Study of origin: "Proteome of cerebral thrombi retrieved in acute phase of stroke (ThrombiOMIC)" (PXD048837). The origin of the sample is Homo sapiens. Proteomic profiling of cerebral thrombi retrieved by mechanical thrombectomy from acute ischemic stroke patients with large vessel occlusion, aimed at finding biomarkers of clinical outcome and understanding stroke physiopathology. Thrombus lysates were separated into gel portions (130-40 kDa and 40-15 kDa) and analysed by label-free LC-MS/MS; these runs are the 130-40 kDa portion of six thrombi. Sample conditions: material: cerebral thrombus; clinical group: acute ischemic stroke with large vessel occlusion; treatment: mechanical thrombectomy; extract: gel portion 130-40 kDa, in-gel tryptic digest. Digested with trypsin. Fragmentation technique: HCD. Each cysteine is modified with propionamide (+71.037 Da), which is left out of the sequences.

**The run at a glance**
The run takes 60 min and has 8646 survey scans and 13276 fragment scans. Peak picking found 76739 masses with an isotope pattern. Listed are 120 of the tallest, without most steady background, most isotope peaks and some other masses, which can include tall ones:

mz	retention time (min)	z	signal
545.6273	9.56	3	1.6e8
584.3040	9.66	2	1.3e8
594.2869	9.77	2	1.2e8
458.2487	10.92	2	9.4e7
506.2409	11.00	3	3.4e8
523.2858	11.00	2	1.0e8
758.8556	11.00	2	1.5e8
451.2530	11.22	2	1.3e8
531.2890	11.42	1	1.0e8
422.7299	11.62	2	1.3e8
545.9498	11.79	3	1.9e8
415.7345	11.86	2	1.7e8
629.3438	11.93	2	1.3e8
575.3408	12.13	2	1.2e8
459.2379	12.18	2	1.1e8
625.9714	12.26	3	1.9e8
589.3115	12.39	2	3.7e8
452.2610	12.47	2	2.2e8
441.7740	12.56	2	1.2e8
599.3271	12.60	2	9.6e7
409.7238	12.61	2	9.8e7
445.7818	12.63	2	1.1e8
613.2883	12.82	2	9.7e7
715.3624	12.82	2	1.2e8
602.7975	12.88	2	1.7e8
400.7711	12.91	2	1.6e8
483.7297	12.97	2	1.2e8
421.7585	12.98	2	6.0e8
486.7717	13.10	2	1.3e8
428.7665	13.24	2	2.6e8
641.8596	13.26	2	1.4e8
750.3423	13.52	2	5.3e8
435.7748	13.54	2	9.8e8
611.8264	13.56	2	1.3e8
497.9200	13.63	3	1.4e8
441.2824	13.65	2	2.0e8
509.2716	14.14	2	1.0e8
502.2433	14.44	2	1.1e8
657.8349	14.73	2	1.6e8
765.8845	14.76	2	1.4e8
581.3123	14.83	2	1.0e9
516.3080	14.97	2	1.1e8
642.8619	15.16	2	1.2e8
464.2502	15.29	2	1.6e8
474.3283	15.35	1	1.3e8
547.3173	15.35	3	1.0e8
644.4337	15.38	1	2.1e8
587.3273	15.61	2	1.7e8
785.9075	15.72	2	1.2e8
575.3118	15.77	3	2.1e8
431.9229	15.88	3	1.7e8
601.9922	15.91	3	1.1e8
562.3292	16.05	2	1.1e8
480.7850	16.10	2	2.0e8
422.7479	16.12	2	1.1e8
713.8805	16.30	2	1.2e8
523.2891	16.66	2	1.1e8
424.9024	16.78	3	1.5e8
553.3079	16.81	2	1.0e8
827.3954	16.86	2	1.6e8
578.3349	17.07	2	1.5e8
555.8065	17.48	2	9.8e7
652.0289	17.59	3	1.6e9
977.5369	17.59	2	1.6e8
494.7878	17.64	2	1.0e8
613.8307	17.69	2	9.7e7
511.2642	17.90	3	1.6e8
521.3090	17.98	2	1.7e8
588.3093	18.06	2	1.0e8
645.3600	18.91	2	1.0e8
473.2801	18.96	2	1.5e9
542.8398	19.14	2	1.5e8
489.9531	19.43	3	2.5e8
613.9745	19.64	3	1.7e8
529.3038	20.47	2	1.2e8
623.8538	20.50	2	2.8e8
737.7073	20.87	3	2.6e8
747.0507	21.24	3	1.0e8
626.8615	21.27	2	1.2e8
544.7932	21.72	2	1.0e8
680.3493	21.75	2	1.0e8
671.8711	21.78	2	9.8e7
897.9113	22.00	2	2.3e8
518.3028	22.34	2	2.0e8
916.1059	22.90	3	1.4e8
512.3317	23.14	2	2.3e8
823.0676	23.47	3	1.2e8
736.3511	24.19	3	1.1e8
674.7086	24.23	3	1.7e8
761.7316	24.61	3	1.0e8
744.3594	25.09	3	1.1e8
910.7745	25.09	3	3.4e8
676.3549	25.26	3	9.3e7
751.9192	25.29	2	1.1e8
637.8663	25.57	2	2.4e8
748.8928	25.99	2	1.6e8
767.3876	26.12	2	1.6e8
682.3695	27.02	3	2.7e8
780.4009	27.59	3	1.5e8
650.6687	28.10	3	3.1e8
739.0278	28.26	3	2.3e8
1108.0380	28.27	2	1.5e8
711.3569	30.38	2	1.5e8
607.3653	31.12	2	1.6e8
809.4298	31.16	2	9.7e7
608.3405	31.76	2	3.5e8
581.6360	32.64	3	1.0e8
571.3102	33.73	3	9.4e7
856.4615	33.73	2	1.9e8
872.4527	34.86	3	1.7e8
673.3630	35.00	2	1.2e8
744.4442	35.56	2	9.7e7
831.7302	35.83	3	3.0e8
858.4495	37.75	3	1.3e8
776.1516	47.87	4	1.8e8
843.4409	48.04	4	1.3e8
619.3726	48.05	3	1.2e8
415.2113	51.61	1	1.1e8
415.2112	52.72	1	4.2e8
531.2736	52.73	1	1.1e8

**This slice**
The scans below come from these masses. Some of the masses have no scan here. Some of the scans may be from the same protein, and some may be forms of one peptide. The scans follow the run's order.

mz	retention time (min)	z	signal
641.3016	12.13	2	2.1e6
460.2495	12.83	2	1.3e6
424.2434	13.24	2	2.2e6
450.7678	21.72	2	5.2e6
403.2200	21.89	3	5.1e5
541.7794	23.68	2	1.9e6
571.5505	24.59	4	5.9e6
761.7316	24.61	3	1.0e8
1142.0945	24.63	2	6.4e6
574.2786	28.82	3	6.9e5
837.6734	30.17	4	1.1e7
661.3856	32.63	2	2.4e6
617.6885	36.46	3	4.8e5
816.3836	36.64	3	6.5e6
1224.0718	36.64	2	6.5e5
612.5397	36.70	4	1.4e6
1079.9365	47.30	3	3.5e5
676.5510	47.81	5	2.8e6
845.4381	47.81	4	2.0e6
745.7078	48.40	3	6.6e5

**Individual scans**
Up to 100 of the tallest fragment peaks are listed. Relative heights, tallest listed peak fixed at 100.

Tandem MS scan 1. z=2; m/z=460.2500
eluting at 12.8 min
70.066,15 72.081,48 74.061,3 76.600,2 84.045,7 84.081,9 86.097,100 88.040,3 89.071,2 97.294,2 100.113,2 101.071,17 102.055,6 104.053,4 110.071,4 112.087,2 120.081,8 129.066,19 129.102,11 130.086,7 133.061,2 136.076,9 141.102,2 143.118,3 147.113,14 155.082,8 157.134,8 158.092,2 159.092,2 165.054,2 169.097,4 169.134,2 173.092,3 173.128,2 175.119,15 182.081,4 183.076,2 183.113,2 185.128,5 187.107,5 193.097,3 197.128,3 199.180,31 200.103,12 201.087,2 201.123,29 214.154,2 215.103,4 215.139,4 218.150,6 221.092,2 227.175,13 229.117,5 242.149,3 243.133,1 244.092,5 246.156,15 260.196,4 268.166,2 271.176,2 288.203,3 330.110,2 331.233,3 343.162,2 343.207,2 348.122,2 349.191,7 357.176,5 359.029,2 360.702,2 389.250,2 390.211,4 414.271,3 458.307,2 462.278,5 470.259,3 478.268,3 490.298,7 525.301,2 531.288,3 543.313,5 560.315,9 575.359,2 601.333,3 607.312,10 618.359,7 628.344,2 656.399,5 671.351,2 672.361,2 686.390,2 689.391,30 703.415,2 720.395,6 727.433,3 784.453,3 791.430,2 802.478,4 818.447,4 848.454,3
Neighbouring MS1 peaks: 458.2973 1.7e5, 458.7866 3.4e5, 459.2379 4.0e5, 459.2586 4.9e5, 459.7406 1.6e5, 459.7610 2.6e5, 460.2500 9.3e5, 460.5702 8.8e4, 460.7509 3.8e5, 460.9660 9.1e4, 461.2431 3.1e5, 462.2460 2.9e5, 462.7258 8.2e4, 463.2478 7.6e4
Fragment matches:
| m/z | ion |
|---|---|
| 84.045 | immonium E-18 |
| 84.081 | immonium K-17 |
| 86.097 | immonium L/I |
| 101.071 | a2 |
| 102.055 | immonium E |
| 104.053 | immonium M |
| 129.066 | b2 |
| 129.102 | y1-18 |
| 130.086 | y1-17 |
| 147.113 | y1 |
| 200.103 | b3 |
| 242.149 | internal GAL |
| 260.196 | y2 |
| 330.110 | internal EM[+15.9949]A-18 |
| 331.233 | y3 |
| 348.122 | internal EM[+15.9949]A |
| 360.702 | y6^2 |
| 414.271 | y4-64 |
| 478.268 | y4 |
| 543.313 | y5-64 |
| 607.312 | y5 |
| 656.399 | y6-64 |
| 720.395 | y6 |
| 727.433 | y7-64 |
| 784.453 | y8-64 |
| 791.430 | y7 |
| 848.454 | y8 |
Candidate sequences:
* AGALEM[+15.9949]ALK: very strong, 99%

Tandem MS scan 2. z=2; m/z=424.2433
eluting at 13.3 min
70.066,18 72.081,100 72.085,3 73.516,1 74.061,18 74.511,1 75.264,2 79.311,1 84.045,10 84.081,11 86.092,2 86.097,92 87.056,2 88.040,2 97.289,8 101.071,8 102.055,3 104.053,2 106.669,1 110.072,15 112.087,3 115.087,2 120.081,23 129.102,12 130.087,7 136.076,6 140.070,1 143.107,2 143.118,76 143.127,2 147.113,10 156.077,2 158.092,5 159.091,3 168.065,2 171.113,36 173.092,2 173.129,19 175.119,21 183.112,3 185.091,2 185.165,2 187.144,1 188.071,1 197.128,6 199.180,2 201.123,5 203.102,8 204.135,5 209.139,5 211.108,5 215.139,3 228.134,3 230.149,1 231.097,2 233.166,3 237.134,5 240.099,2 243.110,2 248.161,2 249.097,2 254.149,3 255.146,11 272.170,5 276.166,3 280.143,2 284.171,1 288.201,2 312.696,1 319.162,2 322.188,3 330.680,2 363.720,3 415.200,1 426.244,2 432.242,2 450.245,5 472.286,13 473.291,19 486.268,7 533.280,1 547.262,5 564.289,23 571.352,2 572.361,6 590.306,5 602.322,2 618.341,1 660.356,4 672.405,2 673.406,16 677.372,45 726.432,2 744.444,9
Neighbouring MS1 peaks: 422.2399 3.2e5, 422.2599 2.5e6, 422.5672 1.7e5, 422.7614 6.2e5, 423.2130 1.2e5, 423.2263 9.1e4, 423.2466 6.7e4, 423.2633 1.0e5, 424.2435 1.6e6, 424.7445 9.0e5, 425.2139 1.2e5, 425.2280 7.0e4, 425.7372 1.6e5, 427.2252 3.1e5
Fragment matches:
| m/z | ion |
|---|---|
| 72.081 | immonium V |
| 84.045 | immonium Q-17 |
| 86.097 | immonium L/I |
| 87.056 | immonium N |
| 101.071 | immonium Q |
| 112.087 | immonium R-17 |
| 120.081 | immonium F |
| 143.118 | a2 |
| 158.092 | y1-17 |
| 171.113 | b2 |
| 175.119 | y1 |
| 228.134 | internal LN |
| 243.110 | internal NQ |
| 322.188 | y2 |
| 330.680 | y5-17^2 |
| 450.245 | y3 |
| 547.262 | y4-17 |
| 564.289 | y4 |
| 677.372 | y5 |
Candidate sequences:
* AVLNQFR: strong, 95%

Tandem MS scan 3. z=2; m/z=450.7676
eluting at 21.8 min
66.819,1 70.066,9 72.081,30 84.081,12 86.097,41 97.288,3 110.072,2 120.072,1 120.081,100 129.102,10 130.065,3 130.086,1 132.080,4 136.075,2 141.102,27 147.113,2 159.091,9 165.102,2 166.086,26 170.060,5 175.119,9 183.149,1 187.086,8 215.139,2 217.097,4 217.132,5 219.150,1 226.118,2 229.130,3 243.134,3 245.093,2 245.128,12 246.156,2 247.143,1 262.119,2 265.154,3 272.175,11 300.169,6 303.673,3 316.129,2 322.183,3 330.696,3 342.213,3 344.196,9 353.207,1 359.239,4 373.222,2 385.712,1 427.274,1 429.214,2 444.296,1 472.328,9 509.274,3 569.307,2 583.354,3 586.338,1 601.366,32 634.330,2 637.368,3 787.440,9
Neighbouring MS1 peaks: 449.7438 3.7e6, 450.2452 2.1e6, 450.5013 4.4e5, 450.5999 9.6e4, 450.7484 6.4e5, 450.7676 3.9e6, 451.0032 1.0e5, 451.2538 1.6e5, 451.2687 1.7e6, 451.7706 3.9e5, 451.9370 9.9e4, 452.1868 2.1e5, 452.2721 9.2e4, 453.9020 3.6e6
Fragment matches:
| m/z | ion |
|---|---|
| 86.097 | immonium L/I |
| 159.091 | immonium W |
| 175.119 | y1 |
| 229.130 | y2-17 |
| 246.156 | y2 |
| 272.175 | a2 |
| 300.169 | b2 |
| 342.213 | y3-17 |
| 359.239 | y3 |
| 385.712 | y6-17^2 |
| 429.214 | b3 |
| 472.328 | y4 |
| 583.354 | y5-18 |
| 601.366 | y5 |
| 637.368 | b5-18 |
| 787.440 | y6 |
Candidate sequences:
* LWEIIAR: very strong, 99%

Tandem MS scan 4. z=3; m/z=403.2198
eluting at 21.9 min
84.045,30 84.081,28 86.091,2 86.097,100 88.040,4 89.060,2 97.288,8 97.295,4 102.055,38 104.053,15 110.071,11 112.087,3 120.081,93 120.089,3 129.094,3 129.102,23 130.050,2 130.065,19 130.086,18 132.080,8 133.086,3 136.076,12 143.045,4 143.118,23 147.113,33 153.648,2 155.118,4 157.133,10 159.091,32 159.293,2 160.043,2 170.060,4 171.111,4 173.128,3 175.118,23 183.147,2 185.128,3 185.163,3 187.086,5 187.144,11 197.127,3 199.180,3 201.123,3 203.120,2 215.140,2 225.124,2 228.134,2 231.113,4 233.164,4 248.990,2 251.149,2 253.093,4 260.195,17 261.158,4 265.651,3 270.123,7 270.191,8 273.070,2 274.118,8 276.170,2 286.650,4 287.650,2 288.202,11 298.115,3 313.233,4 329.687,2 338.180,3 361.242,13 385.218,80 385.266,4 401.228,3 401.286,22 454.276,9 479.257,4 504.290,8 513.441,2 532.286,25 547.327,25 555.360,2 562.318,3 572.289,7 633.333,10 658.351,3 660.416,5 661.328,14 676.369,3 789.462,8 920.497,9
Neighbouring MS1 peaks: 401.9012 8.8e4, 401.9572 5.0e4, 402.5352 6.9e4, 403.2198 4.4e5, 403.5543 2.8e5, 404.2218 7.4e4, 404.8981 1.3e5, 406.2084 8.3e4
Fragment matches:
| m/z | ion |
|---|---|
| 84.045 | immonium E-18 |
| 84.081 | immonium K-17 |
| 86.097 | immonium L/I |
| 88.040 | immonium D |
| 102.055 | immonium E |
| 112.087 | immonium R-17 |
| 120.081 | immonium F |
| 129.102 | y1-18 |
| 130.086 | y1-17 |
| 147.113 | y1 |
| 159.091 | immonium W |
| 187.144 | internal TL-28 |
| 197.127 | internal TL-18 |
| 215.140 | internal TL |
| 260.195 | y2 |
| 265.651 | y4-17^2 |
| 270.191 | b2 |
| 361.242 | y3 |
| 385.218 | b3 |
| 504.290 | a4 |
| 532.286 | b4 |
| 547.327 | y4 |
| 633.333 | a5 |
| 658.351 | y5-18 |
| 661.328 | b5 |
| 676.369 | y5 |
Candidate sequences:
* RLDFEWTLK: very strong, 99%

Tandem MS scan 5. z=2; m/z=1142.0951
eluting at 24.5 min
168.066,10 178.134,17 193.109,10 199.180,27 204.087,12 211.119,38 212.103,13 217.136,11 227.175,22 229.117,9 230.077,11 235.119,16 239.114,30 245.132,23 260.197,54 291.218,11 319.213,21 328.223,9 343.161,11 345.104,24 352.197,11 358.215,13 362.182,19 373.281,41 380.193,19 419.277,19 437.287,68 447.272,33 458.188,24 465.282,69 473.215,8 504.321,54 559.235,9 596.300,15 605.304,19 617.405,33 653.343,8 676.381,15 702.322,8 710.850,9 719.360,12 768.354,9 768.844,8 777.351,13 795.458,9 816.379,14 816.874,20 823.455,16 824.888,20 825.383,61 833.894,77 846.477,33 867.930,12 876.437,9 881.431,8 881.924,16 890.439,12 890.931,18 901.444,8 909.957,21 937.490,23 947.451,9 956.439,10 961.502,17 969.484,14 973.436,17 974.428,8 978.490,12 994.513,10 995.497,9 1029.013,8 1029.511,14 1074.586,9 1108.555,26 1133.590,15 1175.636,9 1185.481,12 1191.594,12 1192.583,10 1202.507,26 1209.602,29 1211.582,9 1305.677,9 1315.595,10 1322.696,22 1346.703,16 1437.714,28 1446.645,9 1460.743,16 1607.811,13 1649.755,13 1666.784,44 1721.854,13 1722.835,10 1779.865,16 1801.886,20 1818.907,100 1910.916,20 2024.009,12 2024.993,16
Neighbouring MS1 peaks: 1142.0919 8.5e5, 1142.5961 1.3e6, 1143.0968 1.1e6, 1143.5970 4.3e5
Fragment matches:
| m/z | ion |
|---|---|
| 199.180 | a2 |
| 211.119 | internal TH-28 |
| 212.103 | internal PN |
| 217.136 | internal IM-28 |
| 227.175 | b2 |
| 229.117 | internal LD |
| 230.077 | internal DN |
| 235.119 | internal HP |
| 239.114 | internal TH |
| 245.132 | internal IM |
| 260.197 | y2 |
| 328.223 | b3 |
| 343.161 | internal LDN |
| 345.104 | internal DND |
| 352.197 | internal ITH |
| 358.215 | internal IML |
| 373.281 | y3 |
| 437.287 | a4 |
| 447.272 | b4-18 |
| 458.188 | internal LDND |
| 465.282 | b4 |
| 473.215 | internal PNFN |
| 504.321 | y4 |
| 596.300 | b11-18^2 |
| 605.304 | b11^2 |
| 617.405 | y5 |
| 676.381 | b6 |
| 710.850 | b13-17^2 |
| 719.360 | b13^2 |
| 823.455 | b7 |
| 824.888 | b15-18^2 |
| 825.383 | b15-17^2 |
| 833.894 | b15^2 |
| 846.477 | y7 |
| 881.431 | b16-18^2 |
| 881.924 | b16-17^2 |
| 890.439 | b16^2 |
| 901.444 | y16-17^2 |
| 909.957 | y16^2 |
| 937.490 | b8 |
| 947.451 | b17-17^2 |
| 961.502 | y8 |
| 969.484 | y17-18^2 |
| 978.490 | y17^2 |
| 994.513 | b9 |
| 1029.013 | y18^2 |
| 1029.511 | y18^2 M+1 |
| 1074.586 | y9 |
| 1108.555 | b10 |
| 1133.590 | precursor-17^2 |
| 1175.636 | y10 |
| 1191.594 | b11-18 |
| 1192.583 | b11-17 |
| 1209.602 | b11 |
| 1322.696 | b12 |
| 1346.703 | y12 |
| 1437.714 | b13 |
| 1460.743 | y13 |
| 1607.811 | y14 |
| 1649.755 | b15-17 |
| 1666.784 | b15 |
| 1721.854 | y15 |
| 1779.865 | b16 |
| 1801.886 | y16-17 |
| 1818.907 | y16 |
| 1910.916 | b17 |
| 2024.009 | b18 |
Candidate sequences:
* IITHPNFNGNTLDNDIMLIK: very strong, 99%

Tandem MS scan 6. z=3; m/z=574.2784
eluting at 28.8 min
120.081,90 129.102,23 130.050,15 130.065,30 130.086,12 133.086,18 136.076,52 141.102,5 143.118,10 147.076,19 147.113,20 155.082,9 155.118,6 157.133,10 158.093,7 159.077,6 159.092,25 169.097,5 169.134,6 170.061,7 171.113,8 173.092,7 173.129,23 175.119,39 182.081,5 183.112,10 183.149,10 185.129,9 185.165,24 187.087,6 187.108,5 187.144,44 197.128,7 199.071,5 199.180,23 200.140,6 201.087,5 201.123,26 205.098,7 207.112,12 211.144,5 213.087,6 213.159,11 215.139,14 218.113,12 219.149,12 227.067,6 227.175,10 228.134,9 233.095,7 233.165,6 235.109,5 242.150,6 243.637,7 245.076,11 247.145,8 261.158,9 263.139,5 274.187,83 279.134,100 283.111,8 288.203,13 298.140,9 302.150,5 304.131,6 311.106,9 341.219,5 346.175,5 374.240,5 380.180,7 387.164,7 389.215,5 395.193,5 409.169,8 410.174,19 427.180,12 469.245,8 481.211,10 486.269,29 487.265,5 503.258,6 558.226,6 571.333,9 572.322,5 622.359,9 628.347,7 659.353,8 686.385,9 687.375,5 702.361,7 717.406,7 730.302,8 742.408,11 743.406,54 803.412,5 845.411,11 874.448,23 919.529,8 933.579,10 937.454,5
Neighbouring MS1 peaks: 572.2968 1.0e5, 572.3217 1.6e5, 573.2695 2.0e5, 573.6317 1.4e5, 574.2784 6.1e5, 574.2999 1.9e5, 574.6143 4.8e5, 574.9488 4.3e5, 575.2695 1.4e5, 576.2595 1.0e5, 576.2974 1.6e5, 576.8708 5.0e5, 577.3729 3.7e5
Fragment matches:
| m/z | ion |
|---|---|
| 158.093 | y1-17 |
| 175.119 | y1 |
| 227.067 | b2-18 |
| 243.637 | y4^2 |
| 245.076 | b2 |
| 274.187 | y2 |
| 304.131 | internal TMA |
| 389.215 | y3 |
| 427.180 | b4-18 |
| 469.245 | y4-17 |
| 486.269 | y4 |
| 487.265 | y9^2 |
| 558.226 | b5-18 |
| 686.385 | y6 |
| 730.302 | b7-18 |
| 743.406 | y7 |
| 874.448 | y8 |
Candidate sequences:
* EDVTMATVMGSLPDVR: very strong, 99%

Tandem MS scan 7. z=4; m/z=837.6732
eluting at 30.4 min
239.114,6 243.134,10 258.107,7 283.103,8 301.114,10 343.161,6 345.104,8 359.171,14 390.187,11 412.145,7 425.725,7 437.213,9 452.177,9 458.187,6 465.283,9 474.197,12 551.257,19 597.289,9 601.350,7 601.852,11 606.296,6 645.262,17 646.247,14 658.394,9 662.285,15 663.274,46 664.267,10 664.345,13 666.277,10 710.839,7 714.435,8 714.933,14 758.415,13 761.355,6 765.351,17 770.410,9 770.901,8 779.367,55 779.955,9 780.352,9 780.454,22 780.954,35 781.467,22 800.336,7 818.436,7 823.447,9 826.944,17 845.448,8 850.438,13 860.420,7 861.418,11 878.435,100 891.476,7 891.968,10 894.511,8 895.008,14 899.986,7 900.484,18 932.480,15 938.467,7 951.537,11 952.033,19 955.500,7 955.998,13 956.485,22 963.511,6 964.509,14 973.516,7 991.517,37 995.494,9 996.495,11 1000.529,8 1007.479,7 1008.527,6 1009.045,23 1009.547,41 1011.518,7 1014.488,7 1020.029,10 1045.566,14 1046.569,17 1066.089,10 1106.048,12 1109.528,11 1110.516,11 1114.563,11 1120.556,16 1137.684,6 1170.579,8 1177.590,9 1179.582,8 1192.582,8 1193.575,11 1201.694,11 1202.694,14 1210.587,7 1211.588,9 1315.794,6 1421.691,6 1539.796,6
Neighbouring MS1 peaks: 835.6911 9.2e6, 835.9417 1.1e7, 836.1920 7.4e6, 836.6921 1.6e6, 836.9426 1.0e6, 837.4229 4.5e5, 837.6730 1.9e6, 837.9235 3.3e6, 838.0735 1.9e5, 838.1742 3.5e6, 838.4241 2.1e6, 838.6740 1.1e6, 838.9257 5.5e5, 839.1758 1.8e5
Fragment matches: no assignments
Candidate sequences: unassigned

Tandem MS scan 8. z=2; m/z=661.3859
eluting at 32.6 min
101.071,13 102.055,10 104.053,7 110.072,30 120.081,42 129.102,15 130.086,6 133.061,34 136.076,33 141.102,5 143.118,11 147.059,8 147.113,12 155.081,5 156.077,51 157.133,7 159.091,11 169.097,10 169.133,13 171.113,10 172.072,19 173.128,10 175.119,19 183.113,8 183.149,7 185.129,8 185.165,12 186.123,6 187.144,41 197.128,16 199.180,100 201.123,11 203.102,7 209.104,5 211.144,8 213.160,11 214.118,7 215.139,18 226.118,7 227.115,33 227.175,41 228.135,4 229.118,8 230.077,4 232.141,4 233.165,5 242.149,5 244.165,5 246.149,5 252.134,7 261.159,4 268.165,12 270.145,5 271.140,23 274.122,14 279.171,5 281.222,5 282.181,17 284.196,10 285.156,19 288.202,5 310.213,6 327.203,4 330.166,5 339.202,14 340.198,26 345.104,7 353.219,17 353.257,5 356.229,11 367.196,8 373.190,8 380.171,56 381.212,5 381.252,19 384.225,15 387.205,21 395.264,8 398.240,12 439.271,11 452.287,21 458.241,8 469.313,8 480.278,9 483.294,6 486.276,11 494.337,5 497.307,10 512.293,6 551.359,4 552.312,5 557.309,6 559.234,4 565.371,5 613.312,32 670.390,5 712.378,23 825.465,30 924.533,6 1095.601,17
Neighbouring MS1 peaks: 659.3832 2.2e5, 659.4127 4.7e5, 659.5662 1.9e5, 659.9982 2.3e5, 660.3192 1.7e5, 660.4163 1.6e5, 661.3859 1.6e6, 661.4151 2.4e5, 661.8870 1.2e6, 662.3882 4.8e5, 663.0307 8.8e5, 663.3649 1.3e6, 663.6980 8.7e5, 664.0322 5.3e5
Fragment matches:
| m/z | ion |
|---|---|
| 110.072 | immonium H |
| 156.077 | y1 |
| 199.180 | a2 |
| 209.104 | y2-18 |
| 227.115 | y2 |
| 227.175 | b2 |
| 271.140 | internal GNV |
| 284.196 | b3 |
| 285.156 | internal LGN |
| 327.203 | internal NVL |
| 340.198 | y3 |
| 373.190 | internal VCV |
| 381.212 | b4-17 |
| 384.225 | internal LGNV |
| 387.205 | internal LVC |
| 398.240 | b4 |
| 439.271 | y4 |
| 458.241 | internal CVLA |
| 469.313 | a5 |
| 480.278 | b5-17 |
| 486.276 | internal VLVC |
| 497.307 | b5 |
| 613.312 | y5 |
| 712.378 | y6 |
| 825.465 | y7 |
| 924.533 | y8 |
| 1095.601 | y10 |
Candidate sequences:
* LLGNVLVCVLAH: very strong, 99%

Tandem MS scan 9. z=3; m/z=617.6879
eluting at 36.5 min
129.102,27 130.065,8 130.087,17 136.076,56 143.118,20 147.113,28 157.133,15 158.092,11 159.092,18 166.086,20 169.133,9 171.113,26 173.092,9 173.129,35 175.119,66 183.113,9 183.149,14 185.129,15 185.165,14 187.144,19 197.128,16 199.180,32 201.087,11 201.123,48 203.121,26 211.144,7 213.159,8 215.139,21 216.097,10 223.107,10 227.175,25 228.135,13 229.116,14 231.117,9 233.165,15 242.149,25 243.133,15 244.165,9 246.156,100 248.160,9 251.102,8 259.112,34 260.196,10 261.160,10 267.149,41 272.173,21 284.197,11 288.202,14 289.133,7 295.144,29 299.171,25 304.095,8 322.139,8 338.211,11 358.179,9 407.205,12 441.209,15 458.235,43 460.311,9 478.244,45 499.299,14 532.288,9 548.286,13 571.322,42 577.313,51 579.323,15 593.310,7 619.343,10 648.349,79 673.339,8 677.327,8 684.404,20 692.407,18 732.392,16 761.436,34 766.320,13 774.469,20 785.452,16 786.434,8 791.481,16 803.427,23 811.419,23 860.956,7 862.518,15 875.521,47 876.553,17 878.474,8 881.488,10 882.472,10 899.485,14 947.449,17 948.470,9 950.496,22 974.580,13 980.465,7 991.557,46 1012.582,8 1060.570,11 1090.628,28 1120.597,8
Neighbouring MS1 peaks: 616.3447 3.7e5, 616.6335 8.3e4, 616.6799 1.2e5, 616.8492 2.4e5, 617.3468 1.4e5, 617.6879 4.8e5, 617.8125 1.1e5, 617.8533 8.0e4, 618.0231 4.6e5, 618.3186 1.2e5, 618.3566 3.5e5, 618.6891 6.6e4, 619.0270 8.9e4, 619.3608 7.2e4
Fragment matches:
| m/z | ion |
|---|---|
| 158.092 | y1-17 |
| 175.119 | y1 |
| 199.180 | a2 |
| 227.175 | b2 |
| 231.117 | y4-17^2 |
| 242.149 | internal AVA |
| 284.197 | internal LVA |
| 289.133 | y2-17 |
| 407.205 | y3 |
| 478.244 | y4 |
| 571.322 | y11-18^2 |
| 577.313 | y5 |
| 579.323 | b5 |
| 648.349 | y6 |
| 692.407 | b6 |
| 761.436 | y7 |
| 791.481 | b7 |
| 862.518 | b8 |
| 991.557 | b9 |
| 1060.570 | y10 |
| 1090.628 | b10 |
Candidate sequences:
* LLNTHLVAEVIAVATMR: very strong, 99%

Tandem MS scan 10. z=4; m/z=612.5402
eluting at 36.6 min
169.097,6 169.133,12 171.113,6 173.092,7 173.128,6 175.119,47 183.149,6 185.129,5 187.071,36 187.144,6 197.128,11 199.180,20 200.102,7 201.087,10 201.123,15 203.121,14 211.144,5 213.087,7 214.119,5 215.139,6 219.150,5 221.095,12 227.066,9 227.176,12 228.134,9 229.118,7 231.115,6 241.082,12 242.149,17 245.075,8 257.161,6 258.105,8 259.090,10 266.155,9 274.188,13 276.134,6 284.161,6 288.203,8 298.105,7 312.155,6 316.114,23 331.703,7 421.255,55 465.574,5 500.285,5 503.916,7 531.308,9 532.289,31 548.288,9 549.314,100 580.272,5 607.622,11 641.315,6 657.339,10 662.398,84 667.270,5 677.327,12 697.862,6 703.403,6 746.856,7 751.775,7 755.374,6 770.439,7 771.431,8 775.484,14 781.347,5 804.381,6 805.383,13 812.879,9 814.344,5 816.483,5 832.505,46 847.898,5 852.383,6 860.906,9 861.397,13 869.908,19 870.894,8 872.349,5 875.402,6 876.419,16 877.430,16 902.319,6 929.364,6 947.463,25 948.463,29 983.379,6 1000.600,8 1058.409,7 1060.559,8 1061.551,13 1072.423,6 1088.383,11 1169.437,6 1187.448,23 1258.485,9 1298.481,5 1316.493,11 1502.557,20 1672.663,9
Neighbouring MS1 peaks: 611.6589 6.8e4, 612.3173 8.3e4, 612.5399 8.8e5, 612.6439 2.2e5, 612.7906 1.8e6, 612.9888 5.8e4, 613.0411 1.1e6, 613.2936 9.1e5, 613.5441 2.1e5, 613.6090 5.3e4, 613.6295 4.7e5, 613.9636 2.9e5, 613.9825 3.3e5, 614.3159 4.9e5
Fragment matches:
| m/z | ion |
|---|---|
| 171.113 | internal VA |
| 173.092 | internal AE-28 |
| 175.119 | y1 |
| 187.071 | b2 |
| 199.180 | internal LL-28 |
| 201.087 | internal AE |
| 201.123 | internal DL-28 |
| 227.066 | internal ED-18 |
| 227.176 | internal LL |
| 229.118 | internal DL |
| 242.149 | internal LQ |
| 245.075 | internal ED |
| 257.161 | y2-17 |
| 274.188 | y2 |
| 276.134 | internal QF |
| 298.105 | b3-18 |
| 316.114 | b3 |
| 331.703 | y5^2 |
| 421.255 | y3 |
| 531.308 | y4-18 |
| 532.289 | y4-17 |
| 549.314 | y4 |
| 662.398 | y5 |
| 751.775 | b13^2 |
| 775.484 | y6 |
| 832.505 | y7 |
| 1088.383 | b9 |
| 1169.437 | b10-18 |
| 1187.448 | b10 |
| 1258.485 | b11 |
| 1502.557 | b13 |
| 1672.663 | b15 |
Candidate sequences:
* GEEEEFDHDVAEDLGLLQFVR: very strong, 99%

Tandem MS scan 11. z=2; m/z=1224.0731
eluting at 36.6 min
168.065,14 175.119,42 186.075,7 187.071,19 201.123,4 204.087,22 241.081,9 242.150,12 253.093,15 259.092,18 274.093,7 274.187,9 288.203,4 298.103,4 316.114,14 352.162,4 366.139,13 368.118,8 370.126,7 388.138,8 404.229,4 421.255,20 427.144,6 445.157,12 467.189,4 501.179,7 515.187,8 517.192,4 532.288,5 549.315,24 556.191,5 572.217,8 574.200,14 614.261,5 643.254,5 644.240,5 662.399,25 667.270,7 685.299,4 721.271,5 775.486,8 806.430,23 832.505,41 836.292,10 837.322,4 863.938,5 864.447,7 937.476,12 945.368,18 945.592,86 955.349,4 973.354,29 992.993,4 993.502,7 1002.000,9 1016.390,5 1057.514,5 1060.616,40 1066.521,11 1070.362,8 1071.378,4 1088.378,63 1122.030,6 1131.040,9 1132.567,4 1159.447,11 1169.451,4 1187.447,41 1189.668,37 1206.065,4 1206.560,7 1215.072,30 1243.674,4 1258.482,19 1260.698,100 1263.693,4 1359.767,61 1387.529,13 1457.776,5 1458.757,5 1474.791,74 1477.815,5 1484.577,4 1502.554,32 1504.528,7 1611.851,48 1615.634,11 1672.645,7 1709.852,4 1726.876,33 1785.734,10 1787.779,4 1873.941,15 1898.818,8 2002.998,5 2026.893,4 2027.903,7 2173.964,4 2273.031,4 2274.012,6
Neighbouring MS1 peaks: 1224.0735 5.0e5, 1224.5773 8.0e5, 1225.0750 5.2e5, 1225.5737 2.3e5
Same neutral mass as scan 10, at another charge and at about the same time. The peaks in common include scan 10's b15, y1, y2, y3, y4, y5, y6 and y7.
Fragment matches:
| m/z | ion |
|---|---|
| 175.119 | y1 |
| 187.071 | b2 |
| 241.081 | internal EE-18 |
| 242.150 | internal LQ |
| 253.093 | internal DH |
| 259.092 | internal EE |
| 274.187 | y2 |
| 298.103 | b3-18 |
| 316.114 | b3 |
| 352.162 | internal HDV |
| 368.118 | internal DHD |
| 370.126 | internal EEE-18 |
| 388.138 | internal EEE |
| 404.229 | y3-17 |
| 421.255 | y3 |
| 427.144 | b4-18 |
| 445.157 | b4 |
| 467.189 | internal DHDV |
| 515.187 | internal FDHD |
| 532.288 | y4-17 |
| 549.315 | y4 |
| 556.191 | b5-18 |
| 574.200 | b5 |
| 662.399 | y5 |
| 721.271 | b6 |
| 775.486 | y6 |
| 806.430 | y14^2 |
| 832.505 | y7 |
| 836.292 | b7 |
| 863.938 | y15^2 |
| 864.447 | y15^2 M+1 |
| 937.476 | y16^2 |
| 945.592 | y8 |
| 955.349 | b8-18 |
| 973.354 | b8 |
| 992.993 | y17-18^2 |
| 993.502 | y17-18^2 M+1 |
| 1002.000 | y17^2 |
| 1057.514 | y18-18^2 |
| 1060.616 | y9 |
| 1066.521 | y18^2 |
| 1070.362 | b9-18 |
| 1088.378 | b9 |
| 1122.030 | y19-18^2 |
| 1131.040 | y19^2 |
| 1159.447 | a10 |
| 1169.451 | b10-18 |
| 1187.447 | b10 |
| 1189.668 | y10 |
| 1215.072 | precursor-18^2 |
| 1243.674 | y11-17 |
| 1258.482 | b11 |
| 1260.698 | y11 |
| 1359.767 | y12 |
| 1387.529 | b12 |
| 1457.776 | y13-17 |
| 1474.791 | y13 |
| 1502.554 | b13 |
| 1611.851 | y14 |
| 1615.634 | b14 |
| 1672.645 | b15 |
| 1709.852 | y15-17 |
| 1726.876 | y15 |
| 1785.734 | b16 |
| 1873.941 | y16 |
| 1898.818 | b17 |
| 2002.998 | y17 |
| 2026.893 | b18 |
| 2027.903 | b18 M+1 |
| 2173.964 | b19 |
| 2273.031 | b20 |
Candidate sequences:
* GEEEEFDHDVAEDLGLLQFVR: very strong, 99%

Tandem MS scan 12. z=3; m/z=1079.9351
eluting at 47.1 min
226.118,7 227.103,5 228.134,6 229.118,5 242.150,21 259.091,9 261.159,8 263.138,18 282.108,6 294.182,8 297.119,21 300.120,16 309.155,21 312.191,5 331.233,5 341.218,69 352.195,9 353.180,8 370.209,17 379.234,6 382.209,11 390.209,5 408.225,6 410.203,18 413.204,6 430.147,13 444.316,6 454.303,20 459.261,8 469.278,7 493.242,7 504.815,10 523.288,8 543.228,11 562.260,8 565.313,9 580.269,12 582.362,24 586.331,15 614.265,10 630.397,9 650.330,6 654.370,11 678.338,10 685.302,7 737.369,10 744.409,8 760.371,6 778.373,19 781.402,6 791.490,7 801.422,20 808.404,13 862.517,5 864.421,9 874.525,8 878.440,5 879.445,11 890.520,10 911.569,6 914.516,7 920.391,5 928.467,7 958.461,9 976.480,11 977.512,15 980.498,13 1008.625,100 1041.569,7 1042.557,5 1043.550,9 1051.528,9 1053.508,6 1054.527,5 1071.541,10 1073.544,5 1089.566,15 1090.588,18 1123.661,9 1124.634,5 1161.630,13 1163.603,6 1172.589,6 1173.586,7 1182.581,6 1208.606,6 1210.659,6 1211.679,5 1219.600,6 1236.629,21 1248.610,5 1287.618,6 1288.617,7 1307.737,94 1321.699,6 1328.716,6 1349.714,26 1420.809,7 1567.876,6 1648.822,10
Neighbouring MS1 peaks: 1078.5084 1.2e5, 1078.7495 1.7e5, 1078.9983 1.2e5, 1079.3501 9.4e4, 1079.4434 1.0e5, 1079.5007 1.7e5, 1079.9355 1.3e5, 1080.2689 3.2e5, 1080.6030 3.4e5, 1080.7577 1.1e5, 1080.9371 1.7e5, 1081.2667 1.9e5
Fragment matches:
| m/z | ion |
|---|---|
| 282.108 | internal PSD-18 |
| 294.182 | internal PTL-18 |
| 300.120 | internal PSD |
| 309.155 | internal PPN |
| 312.191 | internal PTL |
| 331.233 | y3 |
| 341.218 | b3 |
| 370.209 | internal QIQ |
| 379.234 | internal PPLA |
| 413.204 | internal LPSD |
| 444.316 | y4 |
| 454.303 | b4 |
| 459.261 | internal PTLF |
| 493.242 | internal PPNPS |
| 504.815 | y9^2 |
| 565.313 | internal PPLAW |
| 580.269 | internal PPNPSS |
| 582.362 | b5 |
| 630.397 | y5 |
| 654.370 | y12^2 |
| 862.517 | a8 |
| 890.520 | b8 |
| 911.569 | y8 |
| 1008.625 | y9 |
| 1123.661 | y10 |
| 1161.630 | b11 |
| 1307.737 | y12 |
| 1328.716 | y25^2 |
| 1420.809 | y13 |
| 1567.876 | y14 |
Candidate sequences:
* VIQIQPPNPSSPTPTLFLPSDPPLAWLLAK: very strong, 99%

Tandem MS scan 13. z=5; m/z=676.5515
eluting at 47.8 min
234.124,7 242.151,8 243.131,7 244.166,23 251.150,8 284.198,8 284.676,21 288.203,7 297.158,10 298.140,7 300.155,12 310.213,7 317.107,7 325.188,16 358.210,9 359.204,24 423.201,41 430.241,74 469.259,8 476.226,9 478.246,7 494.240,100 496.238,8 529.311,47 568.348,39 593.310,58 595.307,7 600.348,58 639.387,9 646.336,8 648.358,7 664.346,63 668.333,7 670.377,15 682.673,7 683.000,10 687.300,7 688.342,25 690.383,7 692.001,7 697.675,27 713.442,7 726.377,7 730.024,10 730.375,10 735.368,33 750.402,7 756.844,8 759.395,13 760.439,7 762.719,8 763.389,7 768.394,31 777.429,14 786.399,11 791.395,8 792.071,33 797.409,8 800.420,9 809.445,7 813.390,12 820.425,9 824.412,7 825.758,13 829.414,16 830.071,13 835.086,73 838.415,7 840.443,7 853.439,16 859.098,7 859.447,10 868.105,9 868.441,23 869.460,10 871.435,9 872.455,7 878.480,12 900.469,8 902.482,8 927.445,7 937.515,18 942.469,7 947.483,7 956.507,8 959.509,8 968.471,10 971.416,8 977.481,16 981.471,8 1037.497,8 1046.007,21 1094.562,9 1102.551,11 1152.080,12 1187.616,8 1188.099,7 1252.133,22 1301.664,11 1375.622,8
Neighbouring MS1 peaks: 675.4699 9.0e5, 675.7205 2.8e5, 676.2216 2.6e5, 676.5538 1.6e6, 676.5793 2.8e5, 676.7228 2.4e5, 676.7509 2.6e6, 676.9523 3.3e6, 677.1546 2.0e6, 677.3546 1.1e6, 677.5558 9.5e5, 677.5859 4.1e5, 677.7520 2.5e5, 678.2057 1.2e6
Fragment matches:
| m/z | ion |
|---|---|
| 242.151 | internal QL |
| 251.150 | internal LH |
| 284.198 | internal LVA |
| 297.158 | y5^2 |
| 300.155 | internal VAE |
| 317.107 | b3 |
| 359.204 | y3-64 |
| 423.201 | y3 |
| 430.241 | y8-17^2 |
| 476.226 | y4-18 |
| 494.240 | y4 |
| 529.311 | y5-64 |
| 593.310 | y5 |
| 600.348 | y6-64 |
| 646.336 | y6-18 |
| 664.346 | y6 |
| 687.300 | b6-18 |
| 697.675 | b17^3 |
| 735.368 | b18^3 |
| 756.844 | b12^2 |
| 768.394 | b19^3 |
| 777.429 | y7 |
| 792.071 | b20^3 |
| 813.390 | b13^2 |
| 835.086 | b21^3 |
| 868.105 | b22^3 |
| 868.441 | b22^3 M+1 |
| 968.471 | b16-18^2 |
| 971.416 | b8 |
| 977.481 | b16^2 |
| 1037.497 | b17-17^2 |
| 1046.007 | b17^2 |
| 1102.551 | b18^2 |
| 1152.080 | b19^2 |
| 1187.616 | b20^2 |
| 1252.133 | b21^2 |
| 1301.664 | b22^2 |
| 1375.622 | b11 |
Candidate sequences:
* NSDFQLHEIQYHLLNTHLVAEVIAVATM[+15.9949]R: very strong, 99%

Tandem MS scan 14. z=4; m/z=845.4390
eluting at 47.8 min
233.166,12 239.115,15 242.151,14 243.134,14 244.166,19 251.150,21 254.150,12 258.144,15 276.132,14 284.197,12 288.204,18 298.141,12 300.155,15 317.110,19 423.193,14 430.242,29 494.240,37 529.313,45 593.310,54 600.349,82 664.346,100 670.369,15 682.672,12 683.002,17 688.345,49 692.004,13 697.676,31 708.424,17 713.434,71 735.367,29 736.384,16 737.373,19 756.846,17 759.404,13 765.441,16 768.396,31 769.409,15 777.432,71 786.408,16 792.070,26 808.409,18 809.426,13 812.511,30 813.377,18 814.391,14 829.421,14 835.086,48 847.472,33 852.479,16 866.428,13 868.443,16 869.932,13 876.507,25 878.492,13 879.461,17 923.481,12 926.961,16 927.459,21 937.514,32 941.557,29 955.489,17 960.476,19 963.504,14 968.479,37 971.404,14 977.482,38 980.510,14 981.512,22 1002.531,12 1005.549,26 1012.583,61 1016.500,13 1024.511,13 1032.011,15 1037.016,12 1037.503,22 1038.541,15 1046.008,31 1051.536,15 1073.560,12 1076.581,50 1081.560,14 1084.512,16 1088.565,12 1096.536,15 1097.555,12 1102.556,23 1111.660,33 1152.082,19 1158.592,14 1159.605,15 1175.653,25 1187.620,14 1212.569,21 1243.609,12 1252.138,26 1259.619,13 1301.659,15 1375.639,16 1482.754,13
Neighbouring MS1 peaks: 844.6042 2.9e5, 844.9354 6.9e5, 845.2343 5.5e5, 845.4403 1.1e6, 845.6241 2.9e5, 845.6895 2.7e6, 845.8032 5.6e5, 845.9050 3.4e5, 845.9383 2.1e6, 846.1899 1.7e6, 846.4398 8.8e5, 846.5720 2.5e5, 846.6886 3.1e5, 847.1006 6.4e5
Same neutral mass as scan 13, in a different charge state and at about the same time. The peaks in common include that scan's b20^3, b21^2, b21^3, b22^2, y4, y5, y6 and y7.
Fragment matches:
| m/z | ion |
|---|---|
| 239.115 | internal TH |
| 242.151 | internal QL |
| 243.134 | internal EI |
| 251.150 | internal LH |
| 284.197 | internal LVA |
| 300.155 | internal VAE |
| 317.110 | b3 |
| 430.242 | y8-17^2 |
| 494.240 | y4 |
| 529.313 | y5-64 |
| 593.310 | y5 |
| 600.349 | y6-64 |
| 664.346 | y6 |
| 697.676 | b17^3 |
| 713.434 | y7-64 |
| 735.367 | b18^3 |
| 756.846 | b12^2 |
| 768.396 | b19^3 |
| 777.432 | y7 |
| 792.070 | b20^3 |
| 813.377 | b13^2 |
| 835.086 | b21^3 |
| 869.932 | b14^2 |
| 876.507 | y8 |
| 926.961 | b15^2 |
| 927.459 | b15^2 M+1 |
| 968.479 | b16-18^2 |
| 977.482 | b16^2 |
| 1005.549 | y9 |
| 1012.583 | y10-64 |
| 1037.016 | b17-18^2 |
| 1037.503 | b17-17^2 |
| 1046.008 | b17^2 |
| 1076.581 | y10 |
| 1084.512 | b9 |
| 1102.556 | b18^2 |
| 1152.082 | b19^2 |
| 1175.653 | y11 |
| 1187.620 | b20^2 |
| 1212.569 | b10 |
| 1243.609 | b21-17^2 |
| 1252.138 | b21^2 |
| 1301.659 | b22^2 |
| 1375.639 | b11 |
Candidate sequences:
* NSDFQLHEIQYHLLNTHLVAEVIAVATM[+15.9949]R: very strong, 99%

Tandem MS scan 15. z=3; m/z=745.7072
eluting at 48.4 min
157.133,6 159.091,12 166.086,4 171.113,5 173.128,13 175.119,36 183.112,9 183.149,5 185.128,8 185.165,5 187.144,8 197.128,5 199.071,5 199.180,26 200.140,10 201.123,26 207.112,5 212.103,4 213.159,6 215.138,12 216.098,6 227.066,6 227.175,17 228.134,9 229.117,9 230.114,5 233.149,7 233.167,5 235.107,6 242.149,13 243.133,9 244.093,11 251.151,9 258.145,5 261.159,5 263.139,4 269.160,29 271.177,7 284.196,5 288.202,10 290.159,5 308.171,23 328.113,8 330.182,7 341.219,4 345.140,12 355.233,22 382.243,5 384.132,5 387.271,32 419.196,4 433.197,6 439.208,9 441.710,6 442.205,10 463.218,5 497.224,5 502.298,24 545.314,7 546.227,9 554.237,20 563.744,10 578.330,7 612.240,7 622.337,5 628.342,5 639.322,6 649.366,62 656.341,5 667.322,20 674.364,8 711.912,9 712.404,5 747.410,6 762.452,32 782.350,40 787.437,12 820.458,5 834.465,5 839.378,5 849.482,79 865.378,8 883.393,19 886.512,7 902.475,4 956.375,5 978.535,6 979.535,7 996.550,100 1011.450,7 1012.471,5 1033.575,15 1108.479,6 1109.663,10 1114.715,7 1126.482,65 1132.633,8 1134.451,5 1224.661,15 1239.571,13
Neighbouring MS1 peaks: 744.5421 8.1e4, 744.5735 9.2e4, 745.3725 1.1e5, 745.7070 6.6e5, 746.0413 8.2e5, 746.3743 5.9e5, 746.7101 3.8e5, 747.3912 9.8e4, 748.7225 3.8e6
Fragment matches:
| m/z | ion |
|---|---|
| 171.113 | b2 |
| 173.128 | internal SL-28 |
| 175.119 | y1 |
| 183.112 | internal SL-18 |
| 185.165 | internal VL-28 |
| 201.123 | internal SL |
| 207.112 | internal FS-28 |
| 212.103 | internal TQ-18 |
| 213.159 | internal VL |
| 216.098 | internal QD-28 |
| 229.117 | internal DL |
| 230.114 | internal TQ |
| 233.167 | internal IF-28 |
| 235.107 | internal FS |
| 244.093 | internal QD |
| 251.151 | internal LH |
| 261.159 | internal IF |
| 271.177 | y2-17 |
| 288.202 | y2 |
| 290.159 | b3-18 |
| 308.171 | b3 |
| 345.140 | internal DTQ |
| 384.132 | internal HMD |
| 387.271 | y3 |
| 433.197 | b8-18^2 |
| 439.208 | b4 |
| 442.205 | b8^2 |
| 463.218 | internal DIFS |
| 497.224 | b9-18^2 |
| 502.298 | y4 |
| 554.237 | b5 |
| 563.744 | b10^2 |
| 649.366 | y5 |
| 667.322 | b6 |
| 762.452 | y6 |
| 782.350 | b7 |
| 849.482 | y7 |
| 865.378 | b8-18 |
| 883.393 | b8 |
| 978.535 | y8-18 |
| 979.535 | y8-18 M+1 |
| 996.550 | y8 |
| 1011.450 | b9 |
| 1108.479 | b10-18 |
| 1126.482 | b10 |
| 1224.661 | y10 |
| 1239.571 | b11 |
Candidate sequences:
* GLHMDLDTQDIFSLFDVLR: very strong, 99%

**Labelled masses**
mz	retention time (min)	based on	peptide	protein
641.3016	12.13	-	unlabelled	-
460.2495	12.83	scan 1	AGALEM[+15.9949]ALK	ALOX12
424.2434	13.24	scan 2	AVLNQFR	ALOX12
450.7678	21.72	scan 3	LWEIIAR	ALOX12
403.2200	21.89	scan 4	RLDFEWTLK	ALOX12
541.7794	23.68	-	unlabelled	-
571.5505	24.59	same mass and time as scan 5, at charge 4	IITHPNFNGNTLDNDIMLIK	Trypsin (P00761) of Sus scrofa, a contaminant
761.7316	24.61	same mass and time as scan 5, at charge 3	IITHPNFNGNTLDNDIMLIK	Trypsin (P00761) of Sus scrofa, a contaminant
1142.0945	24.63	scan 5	IITHPNFNGNTLDNDIMLIK	Trypsin (P00761) of Sus scrofa, a contaminant
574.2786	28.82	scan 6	EDVTMATVMGSLPDVR	ALOX12
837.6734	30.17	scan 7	unlabelled	-
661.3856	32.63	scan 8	LLGNVLVCVLAH	HBB (or a close relative)
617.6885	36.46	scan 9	LLNTHLVAEVIAVATMR	ALOX12
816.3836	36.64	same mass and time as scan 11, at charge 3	GEEEEFDHDVAEDLGLLQFVR	ALOX12
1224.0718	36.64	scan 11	GEEEEFDHDVAEDLGLLQFVR	ALOX12
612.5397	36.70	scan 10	GEEEEFDHDVAEDLGLLQFVR	ALOX12
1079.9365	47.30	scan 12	VIQIQPPNPSSPTPTLFLPSDPPLAWLLAK	ALOX12
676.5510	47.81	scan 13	NSDFQLHEIQYHLLNTHLVAEVIAVATM[+15.9949]R	ALOX12
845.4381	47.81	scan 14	NSDFQLHEIQYHLLNTHLVAEVIAVATM[+15.9949]R	ALOX12
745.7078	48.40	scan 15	GLHMDLDTQDIFSLFDVLR	UGGT1

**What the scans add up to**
- Scans 1, 2, 3, 4, 6, 9, 10, 11, 12, 13 and 14: 9 peptides of Polyunsaturated fatty acid lipoxygenase ALOX12 (ALOX12, P18054). These scans cover residues 44-64, 171-188, 315-344, 349-377, 467-473, 570-585 and 622-628 of its 663 residues.